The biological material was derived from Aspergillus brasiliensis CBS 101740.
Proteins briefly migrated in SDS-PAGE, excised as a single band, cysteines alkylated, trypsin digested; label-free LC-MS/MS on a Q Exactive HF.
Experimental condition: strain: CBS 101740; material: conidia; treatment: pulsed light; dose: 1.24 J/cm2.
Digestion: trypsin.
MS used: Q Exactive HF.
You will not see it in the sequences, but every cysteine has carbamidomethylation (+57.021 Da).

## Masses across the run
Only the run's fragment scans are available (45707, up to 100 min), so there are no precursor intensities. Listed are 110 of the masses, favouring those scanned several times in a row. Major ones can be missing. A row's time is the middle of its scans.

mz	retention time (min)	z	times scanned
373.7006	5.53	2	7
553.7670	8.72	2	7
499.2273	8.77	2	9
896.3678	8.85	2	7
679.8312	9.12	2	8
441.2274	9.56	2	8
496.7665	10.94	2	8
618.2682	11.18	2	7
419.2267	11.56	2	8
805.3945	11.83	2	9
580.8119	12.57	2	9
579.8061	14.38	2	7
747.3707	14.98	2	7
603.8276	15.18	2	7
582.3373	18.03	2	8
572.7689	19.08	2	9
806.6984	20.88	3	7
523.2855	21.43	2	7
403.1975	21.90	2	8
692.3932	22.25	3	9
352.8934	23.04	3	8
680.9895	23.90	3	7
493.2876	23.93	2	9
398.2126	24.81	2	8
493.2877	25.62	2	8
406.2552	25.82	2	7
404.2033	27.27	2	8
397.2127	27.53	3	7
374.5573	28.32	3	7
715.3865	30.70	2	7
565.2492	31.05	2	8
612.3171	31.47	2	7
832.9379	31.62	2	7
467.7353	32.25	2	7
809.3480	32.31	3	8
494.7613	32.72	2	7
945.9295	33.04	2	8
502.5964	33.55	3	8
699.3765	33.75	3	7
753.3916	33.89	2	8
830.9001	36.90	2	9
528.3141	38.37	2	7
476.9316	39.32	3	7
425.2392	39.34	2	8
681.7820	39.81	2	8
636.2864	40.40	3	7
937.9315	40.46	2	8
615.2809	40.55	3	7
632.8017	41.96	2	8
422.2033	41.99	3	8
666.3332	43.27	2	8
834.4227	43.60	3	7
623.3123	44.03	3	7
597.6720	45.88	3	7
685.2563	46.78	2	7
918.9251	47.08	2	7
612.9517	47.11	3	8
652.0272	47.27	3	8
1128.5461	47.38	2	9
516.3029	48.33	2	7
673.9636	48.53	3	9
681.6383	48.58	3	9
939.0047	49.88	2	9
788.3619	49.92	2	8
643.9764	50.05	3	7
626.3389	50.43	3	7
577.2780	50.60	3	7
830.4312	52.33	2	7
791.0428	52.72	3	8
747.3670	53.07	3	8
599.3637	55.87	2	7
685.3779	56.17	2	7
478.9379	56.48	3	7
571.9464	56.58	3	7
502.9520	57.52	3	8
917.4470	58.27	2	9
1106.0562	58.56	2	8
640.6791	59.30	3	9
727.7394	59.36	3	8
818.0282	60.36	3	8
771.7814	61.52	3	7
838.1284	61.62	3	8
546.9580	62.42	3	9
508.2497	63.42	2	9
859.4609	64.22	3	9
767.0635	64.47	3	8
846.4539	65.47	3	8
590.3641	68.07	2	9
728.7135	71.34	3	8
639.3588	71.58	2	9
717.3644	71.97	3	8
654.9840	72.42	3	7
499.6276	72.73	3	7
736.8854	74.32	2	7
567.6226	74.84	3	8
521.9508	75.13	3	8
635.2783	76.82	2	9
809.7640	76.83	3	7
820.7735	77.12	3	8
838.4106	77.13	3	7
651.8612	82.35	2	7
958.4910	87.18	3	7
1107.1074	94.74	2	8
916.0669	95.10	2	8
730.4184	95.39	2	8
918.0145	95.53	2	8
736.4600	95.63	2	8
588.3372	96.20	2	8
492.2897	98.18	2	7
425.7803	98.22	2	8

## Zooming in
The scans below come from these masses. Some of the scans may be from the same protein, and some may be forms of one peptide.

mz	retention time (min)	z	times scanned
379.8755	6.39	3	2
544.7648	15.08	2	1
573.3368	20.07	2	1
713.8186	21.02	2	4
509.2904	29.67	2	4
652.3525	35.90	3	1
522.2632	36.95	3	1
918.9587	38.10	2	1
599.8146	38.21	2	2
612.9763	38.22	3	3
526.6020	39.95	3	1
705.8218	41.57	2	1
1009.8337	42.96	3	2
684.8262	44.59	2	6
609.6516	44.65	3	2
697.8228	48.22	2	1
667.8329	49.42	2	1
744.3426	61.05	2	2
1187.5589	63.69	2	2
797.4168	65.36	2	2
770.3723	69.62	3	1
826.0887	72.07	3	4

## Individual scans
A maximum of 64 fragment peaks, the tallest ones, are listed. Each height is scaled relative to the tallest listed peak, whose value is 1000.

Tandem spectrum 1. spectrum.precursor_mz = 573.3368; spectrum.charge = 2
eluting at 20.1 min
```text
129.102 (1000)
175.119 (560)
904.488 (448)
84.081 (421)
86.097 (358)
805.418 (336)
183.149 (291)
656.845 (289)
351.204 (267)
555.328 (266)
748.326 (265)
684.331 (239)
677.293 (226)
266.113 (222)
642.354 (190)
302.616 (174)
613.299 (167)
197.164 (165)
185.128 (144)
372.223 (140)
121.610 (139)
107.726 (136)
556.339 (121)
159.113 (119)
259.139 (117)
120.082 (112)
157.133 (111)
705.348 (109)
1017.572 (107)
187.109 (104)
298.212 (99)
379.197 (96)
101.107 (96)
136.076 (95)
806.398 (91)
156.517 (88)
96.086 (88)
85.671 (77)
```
Ranking:
1) KIVYSPPVSR [near certain, 99%]
From: quinol--cytochrome-c reductase (ASPBRDRAFT_40102, A0A1L9UTA2)
Explained peaks:
```text
129.102 (1000) <?>
175.119 (560) <y1>
904.488 (448) <y8>
84.081 (421) <immonium K-NH3>
86.097 (358) <immonium L/I>
805.418 (336) <y7>
183.149 (291) <?>
656.845 (289) <?>
351.204 (267) <?>
555.328 (266) <y5>
748.326 (265) <?>
684.331 (239) <?>
677.293 (226) <?>
266.113 (222) <?>
642.354 (190) <y6>
302.616 (174) <?>
613.299 (167) <?>
197.164 (165) <?>
185.128 (144) <?>
372.223 (140) <?>
121.610 (139) <?>
107.726 (136) <?>
556.339 (121) <?>
159.113 (119) <?>
259.139 (117) <?>
120.082 (112) <?>
157.133 (111) <?>
705.348 (109) <?>
1017.572 (107) <y9>
187.109 (104) <?>
298.212 (99) <?>
379.197 (96) <?>
101.107 (96) <a1>
136.076 (95) <immonium Y>
806.398 (91) <?>
156.517 (88) <?>
96.086 (88) <?>
85.671 (77) <?>
```

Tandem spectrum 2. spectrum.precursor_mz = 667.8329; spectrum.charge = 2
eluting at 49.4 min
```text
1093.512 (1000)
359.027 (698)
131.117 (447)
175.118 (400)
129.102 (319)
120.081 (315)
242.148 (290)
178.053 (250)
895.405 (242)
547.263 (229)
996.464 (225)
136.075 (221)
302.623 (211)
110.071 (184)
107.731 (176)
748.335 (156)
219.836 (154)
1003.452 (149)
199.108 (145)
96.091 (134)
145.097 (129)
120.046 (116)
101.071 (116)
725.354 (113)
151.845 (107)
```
Ranking:
1) LQPTFDEITDR [near certain, 99%]
From: Eisosome protein 1 (ASPBRDRAFT_45014, A0A1L9UGF9)
Explained peaks:
```text
1093.512 (1000) <y9>
359.027 (698) <?>
131.117 (447) <?>
175.118 (400) <y1>
129.102 (319) <?>
120.081 (315) <immonium F>
242.148 (290) <b2>
178.053 (250) <?>
895.405 (242) <y7>
547.263 (229) <y9²⁺>
996.464 (225) <y8>
136.075 (221) <?>
302.623 (211) <?>
110.071 (184) <?>
107.731 (176) <?>
748.335 (156) <y6>
219.836 (154) <?>
1003.452 (149) <?>
199.108 (145) <int PT>
96.091 (134) <?>
145.097 (129) <?>
120.046 (116) <?>
101.071 (116) <immonium Q>
725.354 (113) <?>
151.845 (107) <?>
```

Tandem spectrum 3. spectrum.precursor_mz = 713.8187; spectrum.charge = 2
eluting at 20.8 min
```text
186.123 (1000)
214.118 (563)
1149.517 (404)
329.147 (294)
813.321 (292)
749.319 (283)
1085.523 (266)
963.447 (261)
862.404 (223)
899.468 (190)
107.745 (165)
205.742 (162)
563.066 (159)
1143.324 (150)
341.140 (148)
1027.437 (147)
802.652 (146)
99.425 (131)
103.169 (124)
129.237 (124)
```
Ranking:
1) NVDATIQSM(+15.99)EM(+15.99)R [very likely, 90%]
From: Eisosome protein 1 (ASPBRDRAFT_45014, A0A1L9UGF9)
Explained peaks:
```text
186.123 (1000) <a2>
214.118 (563) <b2>
1149.517 (404) <y10-CH4SO>
329.147 (294) <b3>
813.321 (292) <y6>
749.319 (283) <?>
1085.523 (266) <?>
963.447 (261) <?>
862.404 (223) <y7-CH4SO>
899.468 (190) <?>
107.745 (165) <?>
205.742 (162) <?>
563.066 (159) <?>
1143.324 (150) <?>
341.140 (148) <?>
1027.437 (147) <y8>
802.652 (146) <?>
99.425 (131) <?>
103.169 (124) <?>
129.237 (124) <?>
```

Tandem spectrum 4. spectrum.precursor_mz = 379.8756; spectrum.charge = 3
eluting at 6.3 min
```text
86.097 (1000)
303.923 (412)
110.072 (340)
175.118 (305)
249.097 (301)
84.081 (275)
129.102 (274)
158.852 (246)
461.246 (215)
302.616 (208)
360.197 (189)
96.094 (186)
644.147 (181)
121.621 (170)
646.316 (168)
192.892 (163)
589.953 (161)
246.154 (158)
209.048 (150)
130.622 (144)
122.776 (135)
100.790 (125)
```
Ranking:
1) IQHIANTNAR [near certain, 99%]
From: Eisosome protein 1 (ASPBRDRAFT_45014, A0A1L9UGF9)
Explained peaks:
```text
86.097 (1000) <immonium L/I>
303.923 (412) <?>
110.072 (340) <immonium H>
175.118 (305) <y1>
249.097 (301) <?>
84.081 (275) <?>
129.102 (274) <?>
158.852 (246) <?>
461.246 (215) <y4>
302.616 (208) <?>
360.197 (189) <y3>
96.094 (186) <?>
644.147 (181) <?>
121.621 (170) <?>
646.316 (168) <y6>
192.892 (163) <?>
589.953 (161) <?>
246.154 (158) <y2>
209.048 (150) <?>
130.622 (144) <?>
122.776 (135) <?>
100.790 (125) <?>
```

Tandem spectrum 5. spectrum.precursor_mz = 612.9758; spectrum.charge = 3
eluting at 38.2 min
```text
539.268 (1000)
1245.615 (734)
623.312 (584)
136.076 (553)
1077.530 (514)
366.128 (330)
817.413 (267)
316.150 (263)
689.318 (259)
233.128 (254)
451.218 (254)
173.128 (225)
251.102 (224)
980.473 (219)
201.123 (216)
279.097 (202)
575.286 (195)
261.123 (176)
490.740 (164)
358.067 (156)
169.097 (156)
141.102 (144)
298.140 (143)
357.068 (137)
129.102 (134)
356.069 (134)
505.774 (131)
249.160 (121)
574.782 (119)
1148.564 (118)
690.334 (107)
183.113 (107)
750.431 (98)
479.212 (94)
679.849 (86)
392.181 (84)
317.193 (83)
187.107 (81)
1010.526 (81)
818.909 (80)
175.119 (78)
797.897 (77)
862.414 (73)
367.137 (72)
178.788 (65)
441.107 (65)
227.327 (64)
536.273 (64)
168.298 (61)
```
Ranking:
1) LSDYIPAPYKNEEAAR [near certain, 99%]
From: quinol--cytochrome-c reductase (ASPBRDRAFT_40102, A0A1L9UTA2)
Explained peaks:
```text
539.268 (1000) <y9²⁺>
1245.615 (734) <y11>
623.312 (584) <y11²⁺>
136.076 (553) <immonium Y>
1077.530 (514) <y9>
366.128 (330) <int SDY>
817.413 (267) <y7>
316.150 (263) <b3>
689.318 (259) <y6>
233.128 (254) <int PY-CO>
451.218 (254) <a4>
173.128 (225) <a2>
251.102 (224) <int DY-CO>
980.473 (219) <y8>
201.123 (216) <b2>
279.097 (202) <int DY>
575.286 (195) <?>
261.123 (176) <int PY>
490.740 (164) <y8²⁺>
358.067 (156) <?>
169.097 (156) <int PA>
141.102 (144) <int PA-CO>
298.140 (143) <b3-H2O>
357.068 (137) <?>
129.102 (134) <?>
356.069 (134) <?>
505.774 (131) <?>
249.160 (121) <?>
574.782 (119) <y10²⁺>
1148.564 (118) <y10>
690.334 (107) <?>
183.113 (107) <b2-H2O>
750.431 (98) <?>
479.212 (94) <b4>
679.849 (86) <y12²⁺>
392.181 (84) <int DYI>
317.193 (83) <y3>
187.107 (81) <?>
1010.526 (81) <?>
818.909 (80) <y14²⁺>
175.119 (78) <y1>
797.897 (77) <?>
862.414 (73) <y15²⁺>
367.137 (72) <?>
178.788 (65) <?>
441.107 (65) <?>
227.327 (64) <?>
536.273 (64) <?>
168.298 (61) <?>
```

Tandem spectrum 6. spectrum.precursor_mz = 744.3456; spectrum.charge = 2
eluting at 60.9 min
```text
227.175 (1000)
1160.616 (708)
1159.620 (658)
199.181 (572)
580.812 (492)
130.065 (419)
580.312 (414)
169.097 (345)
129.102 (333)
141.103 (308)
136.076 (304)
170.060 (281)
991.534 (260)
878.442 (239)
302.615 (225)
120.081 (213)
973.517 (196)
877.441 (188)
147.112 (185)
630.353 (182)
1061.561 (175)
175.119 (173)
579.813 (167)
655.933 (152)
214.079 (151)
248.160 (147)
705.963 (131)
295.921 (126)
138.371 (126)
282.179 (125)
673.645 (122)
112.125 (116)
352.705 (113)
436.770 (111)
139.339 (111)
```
Ranking: unidentified

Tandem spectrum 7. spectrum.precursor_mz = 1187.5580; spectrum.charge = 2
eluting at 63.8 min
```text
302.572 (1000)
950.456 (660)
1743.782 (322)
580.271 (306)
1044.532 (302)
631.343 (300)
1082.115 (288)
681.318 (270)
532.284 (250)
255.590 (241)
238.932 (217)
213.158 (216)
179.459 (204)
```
Ranking:
1) VLFDGVVEYEDGTPATTSQM(+15.99)AK [very likely, 90%]
From: quinol--cytochrome-c reductase (ASPBRDRAFT_40102, A0A1L9UTA2)
Explained peaks:
```text
302.572 (1000) <?>
950.456 (660) <y9>
1743.782 (322) <y16>
580.271 (306) <y5>
1044.532 (302) <y11-CH4SO>
631.343 (300) <b6>
1082.115 (288) <?>
681.318 (270) <y6>
532.284 (250) <b5>
255.590 (241) <?>
238.932 (217) <?>
213.158 (216) <b2>
179.459 (204) <?>
```

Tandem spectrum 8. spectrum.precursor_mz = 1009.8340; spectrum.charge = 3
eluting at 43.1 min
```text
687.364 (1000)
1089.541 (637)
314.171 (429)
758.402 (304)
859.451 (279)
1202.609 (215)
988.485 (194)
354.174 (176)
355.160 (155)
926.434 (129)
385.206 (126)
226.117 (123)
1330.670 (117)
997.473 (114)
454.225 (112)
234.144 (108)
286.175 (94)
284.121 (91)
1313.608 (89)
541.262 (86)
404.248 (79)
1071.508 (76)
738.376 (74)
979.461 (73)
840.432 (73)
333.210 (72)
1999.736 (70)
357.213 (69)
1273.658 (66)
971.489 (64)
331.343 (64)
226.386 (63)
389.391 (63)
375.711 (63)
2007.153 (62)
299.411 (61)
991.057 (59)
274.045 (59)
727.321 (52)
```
Ranking:
1) AEIAPQQTSAGGAQATNTGAITETAPGEAVSK [very likely, 90%]
From: Eisosome protein 1 (ASPBRDRAFT_45014, A0A1L9UGF9)
Explained peaks:
```text
687.364 (1000) <y7>
1089.541 (637) <y11>
314.171 (429) <b3>
758.402 (304) <y8>
859.451 (279) <y9>
1202.609 (215) <y12>
988.485 (194) <y10>
354.174 (176) <int PQQ>
355.160 (155) <int APGE>
926.434 (129) <?>
385.206 (126) <b4>
226.117 (123) <int PQ>
1330.670 (117) <y14>
997.473 (114) <?>
454.225 (112) <int PGEAV>
234.144 (108) <y2>
286.175 (94) <a3>
284.121 (91) <int PGE>
1313.608 (89) <y28-NH3²⁺>
541.262 (86) <int PGEAVS>
404.248 (79) <y4>
1071.508 (76) <?>
738.376 (74) <b7>
979.461 (73) <?>
840.432 (73) <?>
333.210 (72) <y3>
1999.736 (70) <?>
357.213 (69) <a4>
1273.658 (66) <y13>
971.489 (64) <?>
331.343 (64) <?>
226.386 (63) <?>
389.391 (63) <?>
375.711 (63) <?>
2007.153 (62) <?>
299.411 (61) <?>
991.057 (59) <?>
274.045 (59) <?>
727.321 (52) <?>
```

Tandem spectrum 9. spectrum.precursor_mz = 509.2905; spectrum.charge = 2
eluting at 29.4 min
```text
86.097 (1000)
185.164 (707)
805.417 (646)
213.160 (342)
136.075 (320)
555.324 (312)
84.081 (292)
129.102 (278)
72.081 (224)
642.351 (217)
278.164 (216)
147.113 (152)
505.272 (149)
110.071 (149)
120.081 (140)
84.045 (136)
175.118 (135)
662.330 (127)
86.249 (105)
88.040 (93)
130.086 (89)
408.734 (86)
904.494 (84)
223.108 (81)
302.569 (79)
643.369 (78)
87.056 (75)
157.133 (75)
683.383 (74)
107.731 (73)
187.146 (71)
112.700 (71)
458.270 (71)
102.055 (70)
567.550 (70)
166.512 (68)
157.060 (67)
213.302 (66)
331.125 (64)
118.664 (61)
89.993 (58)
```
Compared with scan 1, the neutral mass is about 128.09 Da lighter. Shared peaks include scan 1's y1, y5, y6, y7 and y8.
Ranking:
1) IVYSPPVSR [near certain, 99%]
From: quinol--cytochrome-c reductase (ASPBRDRAFT_40102, A0A1L9UTA2)
Explained peaks:
```text
86.097 (1000) <immonium L/I>
185.164 (707) <a2>
805.417 (646) <y7>
213.160 (342) <b2>
136.075 (320) <immonium Y>
555.324 (312) <y5>
84.081 (292) <?>
129.102 (278) <?>
72.081 (224) <immonium V>
642.351 (217) <y6>
278.164 (216) <y5²⁺>
147.113 (152) <?>
505.272 (149) <?>
110.071 (149) <?>
120.081 (140) <?>
84.045 (136) <?>
175.118 (135) <y1>
662.330 (127) <?>
86.249 (105) <?>
88.040 (93) <?>
130.086 (89) <?>
408.734 (86) <?>
904.494 (84) <y8>
223.108 (81) <?>
302.569 (79) <?>
643.369 (78) <?>
87.056 (75) <?>
157.133 (75) <?>
683.383 (74) <?>
107.731 (73) <?>
187.146 (71) <?>
112.700 (71) <?>
458.270 (71) <y4>
102.055 (70) <?>
567.550 (70) <?>
166.512 (68) <?>
157.060 (67) <?>
213.302 (66) <?>
331.125 (64) <?>
118.664 (61) <?>
89.993 (58) <?>
```

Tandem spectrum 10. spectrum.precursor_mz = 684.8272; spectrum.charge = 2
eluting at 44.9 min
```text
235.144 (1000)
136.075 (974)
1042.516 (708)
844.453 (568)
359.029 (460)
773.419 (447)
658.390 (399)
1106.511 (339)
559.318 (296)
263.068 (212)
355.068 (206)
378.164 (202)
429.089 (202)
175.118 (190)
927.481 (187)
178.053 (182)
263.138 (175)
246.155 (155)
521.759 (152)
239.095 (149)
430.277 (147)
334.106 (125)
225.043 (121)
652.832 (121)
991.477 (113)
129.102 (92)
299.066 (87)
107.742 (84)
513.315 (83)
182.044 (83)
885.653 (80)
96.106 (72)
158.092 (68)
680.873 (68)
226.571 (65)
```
Ranking:
1) YVDM(+15.99)ADVEAIAR [near certain, 99%]
From: Eisosome protein 1 (ASPBRDRAFT_45014, A0A1L9UGF9)
Explained peaks:
```text
235.144 (1000) <a2>
136.075 (974) <immonium Y>
1042.516 (708) <y10-CH4SO>
844.453 (568) <y8>
359.029 (460) <?>
773.419 (447) <y7>
658.390 (399) <y6>
1106.511 (339) <y10>
559.318 (296) <y5>
263.068 (212) <int DM(+15.99)>
355.068 (206) <?>
378.164 (202) <b3>
429.089 (202) <?>
175.118 (190) <y1>
927.481 (187) <y9-CH4SO>
178.053 (182) <?>
263.138 (175) <b2>
246.155 (155) <y2>
521.759 (152) <?>
239.095 (149) <?>
430.277 (147) <y4>
334.106 (125) <int DM(+15.99)A>
225.043 (121) <?>
652.832 (121) <?>
991.477 (113) <y9>
129.102 (92) <?>
299.066 (87) <?>
107.742 (84) <?>
513.315 (83) <?>
182.044 (83) <?>
885.653 (80) <?>
96.106 (72) <?>
158.092 (68) <y1-NH3>
680.873 (68) <?>
226.571 (65) <?>
```

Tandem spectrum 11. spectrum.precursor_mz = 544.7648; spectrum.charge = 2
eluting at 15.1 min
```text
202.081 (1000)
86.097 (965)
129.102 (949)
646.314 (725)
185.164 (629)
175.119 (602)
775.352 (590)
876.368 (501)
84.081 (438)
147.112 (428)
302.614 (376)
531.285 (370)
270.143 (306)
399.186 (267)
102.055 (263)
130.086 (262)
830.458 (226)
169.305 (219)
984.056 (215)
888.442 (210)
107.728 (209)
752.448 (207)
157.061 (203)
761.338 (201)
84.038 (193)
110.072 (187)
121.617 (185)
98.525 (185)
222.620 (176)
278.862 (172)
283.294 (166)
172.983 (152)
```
Ranking: unidentified

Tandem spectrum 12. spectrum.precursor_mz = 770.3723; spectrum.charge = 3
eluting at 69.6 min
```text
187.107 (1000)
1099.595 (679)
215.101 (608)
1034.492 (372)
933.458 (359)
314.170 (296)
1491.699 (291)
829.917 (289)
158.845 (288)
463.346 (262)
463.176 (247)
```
Ranking:
1) DVVEFLNWAAEPEM(+15.99)DDRKK via the M+1 peak [very likely, 90%]
From: quinol--cytochrome-c reductase (ASPBRDRAFT_40102, A0A1L9UTA2)
Explained peaks:
```text
187.107 (1000) <a2>
1099.595 (679) <?>
215.101 (608) <b2>
1034.492 (372) <y8>
933.458 (359) <y15²⁺>
314.170 (296) <b3>
1491.699 (291) <y12>
829.917 (289) <?>
158.845 (288) <?>
463.346 (262) <?>
463.176 (247) <?>
```

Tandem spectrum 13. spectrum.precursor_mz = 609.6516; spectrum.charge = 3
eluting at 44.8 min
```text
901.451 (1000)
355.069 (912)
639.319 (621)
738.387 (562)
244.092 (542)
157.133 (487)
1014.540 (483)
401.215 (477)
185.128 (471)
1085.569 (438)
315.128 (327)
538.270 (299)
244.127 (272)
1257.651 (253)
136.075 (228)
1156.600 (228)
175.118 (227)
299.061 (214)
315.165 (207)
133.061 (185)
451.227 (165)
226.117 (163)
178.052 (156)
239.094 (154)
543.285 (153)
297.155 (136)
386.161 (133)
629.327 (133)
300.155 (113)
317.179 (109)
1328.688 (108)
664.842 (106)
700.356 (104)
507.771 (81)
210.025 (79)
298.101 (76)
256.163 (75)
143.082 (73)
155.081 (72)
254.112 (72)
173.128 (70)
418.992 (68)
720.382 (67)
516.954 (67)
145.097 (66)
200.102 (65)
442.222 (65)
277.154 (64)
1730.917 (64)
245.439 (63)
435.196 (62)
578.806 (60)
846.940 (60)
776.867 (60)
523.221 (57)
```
Ranking:
1) LADQAATAALYVTHPER [near certain, 99%]
From: Eisosome protein 1 (ASPBRDRAFT_45014, A0A1L9UGF9)
Explained peaks:
```text
901.451 (1000) <y7>
355.069 (912) <?>
639.319 (621) <y5>
738.387 (562) <y6>
244.092 (542) <int DQ>
157.133 (487) <a2>
1014.540 (483) <y8>
401.215 (477) <y3>
185.128 (471) <b2>
1085.569 (438) <y9>
315.128 (327) <int ADQ>
538.270 (299) <y4>
244.127 (272) <int AAT>
1257.651 (253) <y11>
136.075 (228) <immonium Y>
1156.600 (228) <y10>
175.118 (227) <y1>
299.061 (214) <?>
315.165 (207) <int AATA>
133.061 (185) <?>
451.227 (165) <y7²⁺>
226.117 (163) <int AAT-H2O>
178.052 (156) <?>
239.094 (154) <?>
543.285 (153) <y9²⁺>
297.155 (136) <?>
386.161 (133) <?>
629.327 (133) <y11²⁺>
300.155 (113) <b3>
317.179 (109) <?>
1328.688 (108) <y12>
664.842 (106) <y12²⁺>
700.356 (104) <?>
507.771 (81) <y8²⁺>
210.025 (79) <?>
298.101 (76) <?>
256.163 (75) <int AAL>
143.082 (73) <int AA>
155.081 (72) <?>
254.112 (72) <?>
173.128 (70) <?>
418.992 (68) <?>
720.382 (67) <y6-H2O>
516.954 (67) <?>
145.097 (66) <?>
200.102 (65) <int QA>
442.222 (65) <y7-H2O²⁺>
277.154 (64) <int LY>
1730.917 (64) <?>
245.439 (63) <?>
435.196 (62) <?>
578.806 (60) <y10²⁺>
846.940 (60) <?>
776.867 (60) <?>
523.221 (57) <?>
```

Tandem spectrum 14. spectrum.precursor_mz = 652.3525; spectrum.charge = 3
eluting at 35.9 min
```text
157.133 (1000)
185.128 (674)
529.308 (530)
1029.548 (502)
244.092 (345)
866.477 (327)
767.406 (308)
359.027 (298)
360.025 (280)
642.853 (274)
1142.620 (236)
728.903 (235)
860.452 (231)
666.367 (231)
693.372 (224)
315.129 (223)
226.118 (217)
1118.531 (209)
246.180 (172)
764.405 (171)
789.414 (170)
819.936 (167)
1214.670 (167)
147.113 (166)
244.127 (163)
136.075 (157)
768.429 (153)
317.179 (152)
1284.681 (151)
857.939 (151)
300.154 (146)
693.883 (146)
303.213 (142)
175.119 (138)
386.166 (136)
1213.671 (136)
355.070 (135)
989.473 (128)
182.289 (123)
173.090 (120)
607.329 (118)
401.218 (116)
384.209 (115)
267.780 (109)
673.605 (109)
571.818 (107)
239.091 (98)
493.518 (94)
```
Against scan 13, the neutral mass is about 128.10 Da heavier. Recurring here: scan 13's b2 and b3. Shifted by that mass: that scan's y1 to 303.213 (y2 here), y3 to 529.308 (y4 here), y4 to 666.367 (y5 here), y5 to 767.406 (y6 here), y6 to 866.477 (y7 here).
Ranking:
1) LADQAATAALYVTHPERK [near certain, 99%]
From: Eisosome protein 1 (ASPBRDRAFT_45014, A0A1L9UGF9)
Explained peaks:
```text
157.133 (1000) <a2>
185.128 (674) <b2>
529.308 (530) <y4>
1029.548 (502) <y8>
244.092 (345) <int DQ>
866.477 (327) <y7>
767.406 (308) <y6>
359.027 (298) <?>
360.025 (280) <?>
642.853 (274) <y11²⁺>
1142.620 (236) <y9>
728.903 (235) <y13²⁺>
860.452 (231) <?>
666.367 (231) <y5>
693.372 (224) <y12²⁺>
315.129 (223) <int ADQ>
226.118 (217) <int AAT-H2O>
1118.531 (209) <?>
246.180 (172) <?>
764.405 (171) <y14²⁺>
789.414 (170) <?>
819.936 (167) <y15-NH3²⁺>
1214.670 (167) <y10 13C>
147.113 (166) <y1>
244.127 (163) <int AAT>
136.075 (157) <immonium Y>
768.429 (153) <?>
317.179 (152) <?>
1284.681 (151) <y11>
857.939 (151) <?>
300.154 (146) <b3>
693.883 (146) <?>
303.213 (142) <y2>
175.119 (138) <?>
386.166 (136) <int ADQA>
1213.671 (136) <y10>
355.070 (135) <?>
989.473 (128) <?>
182.289 (123) <?>
173.090 (120) <int AT>
607.329 (118) <y10²⁺>
401.218 (116) <?>
384.209 (115) <y6²⁺>
267.780 (109) <?>
673.605 (109) <?>
571.818 (107) <y9²⁺>
239.091 (98) <?>
493.518 (94) <?>
```

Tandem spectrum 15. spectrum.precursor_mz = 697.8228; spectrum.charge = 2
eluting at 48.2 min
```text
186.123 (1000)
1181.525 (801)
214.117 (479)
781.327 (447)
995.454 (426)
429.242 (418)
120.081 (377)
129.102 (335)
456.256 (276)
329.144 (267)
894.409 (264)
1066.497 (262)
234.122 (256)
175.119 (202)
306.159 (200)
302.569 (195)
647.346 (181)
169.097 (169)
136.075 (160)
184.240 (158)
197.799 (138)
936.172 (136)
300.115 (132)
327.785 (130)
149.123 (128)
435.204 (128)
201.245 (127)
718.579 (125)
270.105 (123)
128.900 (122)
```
Compared with scan 3, this peptide measures about 31.99 Da lighter. Recurring here: that scan's b2 and b3. Shifted by that mass: scan 3's y6 to 781.327, y8 to 995.454.
Ranking:
1) NVDATIQSMEMR [near certain, 99%]
From: Eisosome protein 1 (ASPBRDRAFT_45014, A0A1L9UGF9)
Explained peaks:
```text
186.123 (1000) <a2>
1181.525 (801) <y10>
214.117 (479) <b2>
781.327 (447) <y6>
995.454 (426) <y8>
429.242 (418) <?>
120.081 (377) <?>
129.102 (335) <?>
456.256 (276) <?>
329.144 (267) <b3>
894.409 (264) <y7>
1066.497 (262) <y9>
234.122 (256) <?>
175.119 (202) <y1>
306.159 (200) <y2>
302.569 (195) <?>
647.346 (181) <?>
169.097 (169) <?>
136.075 (160) <?>
184.240 (158) <?>
197.799 (138) <?>
936.172 (136) <?>
300.115 (132) <?>
327.785 (130) <?>
149.123 (128) <?>
435.204 (128) <y3>
201.245 (127) <?>
718.579 (125) <?>
270.105 (123) <?>
128.900 (122) <?>
```

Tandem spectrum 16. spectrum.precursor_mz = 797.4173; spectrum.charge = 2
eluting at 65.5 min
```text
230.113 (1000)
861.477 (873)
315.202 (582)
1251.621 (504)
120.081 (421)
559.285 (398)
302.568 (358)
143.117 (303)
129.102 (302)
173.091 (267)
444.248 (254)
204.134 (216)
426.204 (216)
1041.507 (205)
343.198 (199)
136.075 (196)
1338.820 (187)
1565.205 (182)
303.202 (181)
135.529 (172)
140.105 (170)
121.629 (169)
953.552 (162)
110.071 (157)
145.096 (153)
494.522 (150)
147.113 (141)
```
Ranking:
1) TAGIFDQPSFQVVGK [near certain, 99%]
From: DUF7029 domain-containing protein (ASPBRDRAFT_211903, A0A1L9U2F7)
Explained peaks:
```text
230.113 (1000) <b3>
861.477 (873) <y8>
315.202 (582) <a4>
1251.621 (504) <y11>
120.081 (421) <immonium F>
559.285 (398) <int PSFQV>
302.568 (358) <?>
143.117 (303) <?>
129.102 (302) <y1-H2O>
173.091 (267) <b2>
444.248 (254) <?>
204.134 (216) <y2>
426.204 (216) <?>
1041.507 (205) <?>
343.198 (199) <b4>
136.075 (196) <?>
1338.820 (187) <?>
1565.205 (182) <?>
303.202 (181) <y3>
135.529 (172) <?>
140.105 (170) <?>
121.629 (169) <?>
953.552 (162) <?>
110.071 (157) <?>
145.096 (153) <a2>
494.522 (150) <?>
147.113 (141) <y1>
```

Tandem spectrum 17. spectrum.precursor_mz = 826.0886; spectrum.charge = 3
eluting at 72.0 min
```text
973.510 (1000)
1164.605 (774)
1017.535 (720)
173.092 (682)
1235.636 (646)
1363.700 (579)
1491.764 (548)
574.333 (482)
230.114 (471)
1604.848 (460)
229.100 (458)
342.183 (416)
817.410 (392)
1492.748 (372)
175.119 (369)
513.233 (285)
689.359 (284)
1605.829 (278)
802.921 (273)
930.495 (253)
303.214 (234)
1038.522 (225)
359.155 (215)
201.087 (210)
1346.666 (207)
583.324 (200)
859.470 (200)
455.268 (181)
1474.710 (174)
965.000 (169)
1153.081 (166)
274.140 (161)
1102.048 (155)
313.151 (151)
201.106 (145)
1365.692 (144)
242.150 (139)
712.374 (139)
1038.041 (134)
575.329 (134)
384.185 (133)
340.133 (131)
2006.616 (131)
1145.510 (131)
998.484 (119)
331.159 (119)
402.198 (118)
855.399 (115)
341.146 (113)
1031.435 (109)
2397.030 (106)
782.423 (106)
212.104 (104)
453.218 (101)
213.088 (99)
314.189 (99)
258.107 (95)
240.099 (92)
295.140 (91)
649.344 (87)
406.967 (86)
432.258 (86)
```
Ranking:
1) TATGAEPMILQQAFSLQDAAEKR [near certain, 99%]
From: Eisosome protein 1 (ASPBRDRAFT_45014, A0A1L9UGF9)
Explained peaks:
```text
973.510 (1000) <y17²⁺>
1164.605 (774) <y10>
1017.535 (720) <y9>
173.092 (682) <b2>
1235.636 (646) <y11>
1363.700 (579) <y12>
1491.764 (548) <y13>
574.333 (482) <y5>
230.114 (471) <int ATG>
1604.848 (460) <y14>
229.100 (458) <int PM>
342.183 (416) <int PMI>
817.410 (392) <y7>
1492.748 (372) <?>
175.119 (369) <y1>
513.233 (285) <b6-H2O>
689.359 (284) <y6>
1605.829 (278) <?>
802.921 (273) <y14²⁺>
930.495 (253) <y8>
303.214 (234) <y2>
1038.522 (225) <?>
359.155 (215) <int TGAE>
201.087 (210) <int AE>
1346.666 (207) <y12-NH3>
583.324 (200) <int PMILQ>
859.470 (200) <y15²⁺>
455.268 (181) <int PMIL>
1474.710 (174) <y13-NH3>
965.000 (169) <y17-NH3²⁺>
1153.081 (166) <?>
274.140 (161) <b3>
1102.048 (155) <y20²⁺>
313.151 (151) <b4-H2O>
201.106 (145) <int PM-CO>
1365.692 (144) <?>
242.150 (139) <int LQ>
712.374 (139) <?>
1038.041 (134) <y18²⁺>
575.329 (134) <?>
384.185 (133) <b5-H2O>
340.133 (131) <?>
2006.616 (131) <?>
1145.510 (131) <?>
998.484 (119) <?>
331.159 (119) <b4>
402.198 (118) <b5>
855.399 (115) <?>
341.146 (113) <?>
1031.435 (109) <?>
2397.030 (106) <?>
782.423 (106) <?>
212.104 (104) <int ATG-H2O>
453.218 (101) <?>
213.088 (99) <?>
314.189 (99) <?>
258.107 (95) <int GAE>
240.099 (92) <int GAE-H2O>
295.140 (91) <?>
649.344 (87) <?>
406.967 (86) <?>
432.258 (86) <y3>
```

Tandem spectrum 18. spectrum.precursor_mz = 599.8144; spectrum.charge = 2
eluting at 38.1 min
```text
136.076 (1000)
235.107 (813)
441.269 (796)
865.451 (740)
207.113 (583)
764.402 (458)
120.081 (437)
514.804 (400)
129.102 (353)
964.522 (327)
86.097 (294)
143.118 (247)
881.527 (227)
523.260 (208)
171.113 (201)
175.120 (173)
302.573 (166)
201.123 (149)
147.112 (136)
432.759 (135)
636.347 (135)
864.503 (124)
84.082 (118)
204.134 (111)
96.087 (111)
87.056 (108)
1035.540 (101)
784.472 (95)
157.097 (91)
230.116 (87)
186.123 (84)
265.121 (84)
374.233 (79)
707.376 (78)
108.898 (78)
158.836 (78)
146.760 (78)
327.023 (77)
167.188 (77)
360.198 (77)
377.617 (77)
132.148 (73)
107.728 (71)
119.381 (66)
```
Ranking:
1) YAVTGALYANR [near certain, 99%]
From: Eisosome protein 1 (ASPBRDRAFT_45014, A0A1L9UGF9)
Explained peaks:
```text
136.076 (1000) <immonium Y>
235.107 (813) <b2>
441.269 (796) <?>
865.451 (740) <y8>
207.113 (583) <a2>
764.402 (458) <y7>
120.081 (437) <?>
514.804 (400) <?>
129.102 (353) <?>
964.522 (327) <y9>
86.097 (294) <immonium L/I>
143.118 (247) <int AV-CO>
881.527 (227) <?>
523.260 (208) <y4>
171.113 (201) <int AV>
175.120 (173) <y1>
302.573 (166) <?>
201.123 (149) <int VT>
147.112 (136) <?>
432.759 (135) <?>
636.347 (135) <y5>
864.503 (124) <?>
84.082 (118) <?>
204.134 (111) <?>
96.087 (111) <?>
87.056 (108) <immonium N>
1035.540 (101) <y10>
784.472 (95) <?>
157.097 (91) <?>
230.116 (87) <?>
186.123 (84) <?>
265.121 (84) <?>
374.233 (79) <?>
707.376 (78) <y6>
108.898 (78) <?>
158.836 (78) <?>
146.760 (78) <?>
327.023 (77) <?>
167.188 (77) <?>
360.198 (77) <y3>
377.617 (77) <?>
132.148 (73) <?>
107.728 (71) <?>
119.381 (66) <?>
```

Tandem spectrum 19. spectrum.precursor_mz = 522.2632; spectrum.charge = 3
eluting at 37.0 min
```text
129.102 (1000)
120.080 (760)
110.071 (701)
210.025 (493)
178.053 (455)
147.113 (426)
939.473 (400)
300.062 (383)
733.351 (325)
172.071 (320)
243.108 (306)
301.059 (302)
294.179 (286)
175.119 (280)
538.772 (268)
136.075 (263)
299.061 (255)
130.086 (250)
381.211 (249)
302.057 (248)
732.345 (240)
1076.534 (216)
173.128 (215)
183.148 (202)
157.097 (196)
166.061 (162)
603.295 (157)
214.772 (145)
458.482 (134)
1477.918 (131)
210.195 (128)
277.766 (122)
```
Ranking:
1) VGNAFHTNTELSFK [near certain, 99%]
From: PH domain-containing protein (ASPBRDRAFT_114250, A0A1L9V1A6)
Explained peaks:
```text
129.102 (1000) <a2>
120.080 (760) <immonium F>
110.071 (701) <immonium H>
210.025 (493) <?>
178.053 (455) <?>
147.113 (426) <y1>
939.473 (400) <y8>
300.062 (383) <?>
733.351 (325) <y13²⁺>
172.071 (320) <int GN>
243.108 (306) <int GNA>
301.059 (302) <?>
294.179 (286) <y2>
175.119 (280) <?>
538.772 (268) <y9²⁺>
136.075 (263) <?>
299.061 (255) <?>
130.086 (250) <y1-NH3>
381.211 (249) <y3>
302.057 (248) <?>
732.345 (240) <?>
1076.534 (216) <y9>
173.128 (215) <?>
183.148 (202) <?>
157.097 (196) <b2>
166.061 (162) <?>
603.295 (157) <y10-H2O²⁺>
214.772 (145) <?>
458.482 (134) <?>
1477.918 (131) <?>
210.195 (128) <?>
277.766 (122) <?>
```

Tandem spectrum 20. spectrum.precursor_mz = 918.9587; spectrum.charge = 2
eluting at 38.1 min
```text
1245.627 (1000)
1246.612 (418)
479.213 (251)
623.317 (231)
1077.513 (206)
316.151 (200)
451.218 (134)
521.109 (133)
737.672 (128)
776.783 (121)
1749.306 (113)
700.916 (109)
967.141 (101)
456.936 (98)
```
The same neutral mass as scan 5, in a different charge state and at about the same time. Shared peaks include scan 5's b3, b4, y11 and y11²⁺.
Ranking:
1) LSDYIPAPYKNEEAAR [very likely, 90%]
From: quinol--cytochrome-c reductase (ASPBRDRAFT_40102, A0A1L9UTA2)
Explained peaks:
```text
1245.627 (1000) <y11>
1246.612 (418) <?>
479.213 (251) <b4>
623.317 (231) <y11²⁺>
1077.513 (206) <?>
316.151 (200) <b3>
451.218 (134) <a4>
521.109 (133) <?>
737.672 (128) <?>
776.783 (121) <?>
1749.306 (113) <?>
700.916 (109) <?>
967.141 (101) <?>
456.936 (98) <?>
```

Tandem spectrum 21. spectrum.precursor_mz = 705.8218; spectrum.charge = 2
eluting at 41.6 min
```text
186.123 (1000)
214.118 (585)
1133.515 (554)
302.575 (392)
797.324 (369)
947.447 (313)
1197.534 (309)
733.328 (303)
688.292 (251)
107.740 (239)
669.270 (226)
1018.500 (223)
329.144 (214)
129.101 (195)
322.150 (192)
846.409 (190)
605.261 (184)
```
Compared with scan 3, this peptide measures about 15.99 Da lighter. Recurring here: scan 3's b2 and b3. Moved by the same mass: that scan's y6 to 797.324.
Ranking:
1) NVDATIQSMEM(+15.99)R [likely, 70%]
2) NVDATIQSM(+15.99)EMR [long shot, 15%]
The doubt is over which residue is modified.
From: Eisosome protein 1 (ASPBRDRAFT_45014, A0A1L9UGF9)
Explained peaks (first sequence):
```text
186.123 (1000) <a2>
214.118 (585) <b2>
1133.515 (554) <y10-CH4SO>
302.575 (392) <?>
797.324 (369) <y6>
947.447 (313) <?>
1197.534 (309) <y10>
733.328 (303) <y6-CH4SO>
688.292 (251) <?>
107.740 (239) <?>
669.270 (226) <y5>
1018.500 (223) <y9-CH4SO>
329.144 (214) <b3>
129.101 (195) <?>
322.150 (192) <y2>
846.409 (190) <y7-CH4SO>
605.261 (184) <?>
```

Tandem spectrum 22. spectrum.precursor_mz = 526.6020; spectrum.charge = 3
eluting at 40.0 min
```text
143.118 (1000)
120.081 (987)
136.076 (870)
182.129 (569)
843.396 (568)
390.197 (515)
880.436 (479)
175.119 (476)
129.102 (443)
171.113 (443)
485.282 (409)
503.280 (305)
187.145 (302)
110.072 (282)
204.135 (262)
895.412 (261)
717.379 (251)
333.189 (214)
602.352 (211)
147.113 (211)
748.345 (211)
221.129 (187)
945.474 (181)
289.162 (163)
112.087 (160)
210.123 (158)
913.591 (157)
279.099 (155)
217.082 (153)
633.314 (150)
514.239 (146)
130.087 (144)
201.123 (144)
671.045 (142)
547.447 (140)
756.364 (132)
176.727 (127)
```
Compared with scan 2, this peptide measures about 243.13 Da heavier. Shared peaks include scan 2's y1, y6 and y7. Moved by the same mass: that scan's b2 to 485.282 (b4 here).
Ranking:
1) SRLQPTFDEITDR [very likely, 90%]
From: Eisosome protein 1 (ASPBRDRAFT_45014, A0A1L9UGF9)
Explained peaks:
```text
143.118 (1000) <?>
120.081 (987) <immonium F>
136.076 (870) <?>
182.129 (569) <?>
843.396 (568) <?>
390.197 (515) <?>
880.436 (479) <?>
175.119 (476) <y1>
129.102 (443) <?>
171.113 (443) <?>
485.282 (409) <b4>
503.280 (305) <?>
187.145 (302) <?>
110.072 (282) <?>
204.135 (262) <?>
895.412 (261) <y7>
717.379 (251) <?>
333.189 (214) <b6-H2O²⁺>
602.352 (211) <?>
147.113 (211) <?>
748.345 (211) <y6>
221.129 (187) <?>
945.474 (181) <b8>
289.162 (163) <?>
112.087 (160) <immonium R-NH3>
210.123 (158) <?>
913.591 (157) <?>
279.099 (155) <?>
217.082 (153) <?>
633.314 (150) <y5>
514.239 (146) <?>
130.087 (144) <?>
201.123 (144) <?>
671.045 (142) <?>
547.447 (140) <?>
756.364 (132) <?>
176.727 (127) <?>
```
Apparently also in the isolation window: AVYDVIGEGK (2+, m/z 525.78): y1 147.113, b2 171.113, y2 204.135, y4 390.197, y5 503.280, y6 602.352, y7 717.379, y8 880.436

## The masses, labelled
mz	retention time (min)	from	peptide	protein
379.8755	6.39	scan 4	IQHIANTNAR	Eisosome protein 1 (A0A1L9UGF9)
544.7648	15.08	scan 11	not assigned	-
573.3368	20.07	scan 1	KIVYSPPVSR	quinol--cytochrome-c reductase (A0A1L9UTA2)
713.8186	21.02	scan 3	NVDATIQSM(+15.99)EM(+15.99)R	Eisosome protein 1 (A0A1L9UGF9)
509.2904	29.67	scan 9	IVYSPPVSR	quinol--cytochrome-c reductase (A0A1L9UTA2)
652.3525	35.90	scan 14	LADQAATAALYVTHPERK	Eisosome protein 1 (A0A1L9UGF9)
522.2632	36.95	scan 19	VGNAFHTNTELSFK	PH domain-containing protein (A0A1L9V1A6)
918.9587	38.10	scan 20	LSDYIPAPYKNEEAAR	quinol--cytochrome-c reductase (A0A1L9UTA2)
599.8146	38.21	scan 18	YAVTGALYANR	Eisosome protein 1 (A0A1L9UGF9)
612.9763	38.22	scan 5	LSDYIPAPYKNEEAAR	quinol--cytochrome-c reductase (A0A1L9UTA2)
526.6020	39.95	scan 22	SRLQPTFDEITDR	Eisosome protein 1 (A0A1L9UGF9)
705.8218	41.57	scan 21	NVDATIQSMEM(+15.99)R (site uncertain)	Eisosome protein 1 (A0A1L9UGF9)
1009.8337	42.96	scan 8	AEIAPQQTSAGGAQATNTGAITETAPGEAVSK	Eisosome protein 1 (A0A1L9UGF9)
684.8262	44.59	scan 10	YVDM(+15.99)ADVEAIAR	Eisosome protein 1 (A0A1L9UGF9)
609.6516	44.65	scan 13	LADQAATAALYVTHPER	Eisosome protein 1 (A0A1L9UGF9)
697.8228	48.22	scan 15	NVDATIQSMEMR	Eisosome protein 1 (A0A1L9UGF9)
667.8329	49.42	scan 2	LQPTFDEITDR	Eisosome protein 1 (A0A1L9UGF9)
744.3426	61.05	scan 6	not assigned	-
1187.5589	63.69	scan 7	VLFDGVVEYEDGTPATTSQM(+15.99)AK	quinol--cytochrome-c reductase (A0A1L9UTA2)
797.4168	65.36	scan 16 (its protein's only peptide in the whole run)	TAGIFDQPSFQVVGK	DUF7029 domain-containing protein (A0A1L9U2F7) (rests on one peptide)
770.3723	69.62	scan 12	DVVEFLNWAAEPEM(+15.99)DDRKK via the M+1 peak	quinol--cytochrome-c reductase (A0A1L9UTA2)
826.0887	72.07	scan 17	TATGAEPMILQQAFSLQDAAEKR	Eisosome protein 1 (A0A1L9UGF9)

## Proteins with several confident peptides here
- Scans 1, 5, 7, 9, 12 and 20: 5 peptides of quinol--cytochrome-c reductase (ASPBRDRAFT_40102, A0A1L9UTA2). These scans cover residues 33-48, 110-150 and 181-190 of its 191 residues.
- Scans 2, 3, 4, 8, 10, 13, 14, 15, 17, 18, 21 and 22: 10 peptides of Eisosome protein 1 (ASPBRDRAFT_45014, A0A1L9UGF9). These scans cover residues 24-41, 156-166, 199-208, 262-284, 370-381, 428-452 and 537-568 of its 856 residues.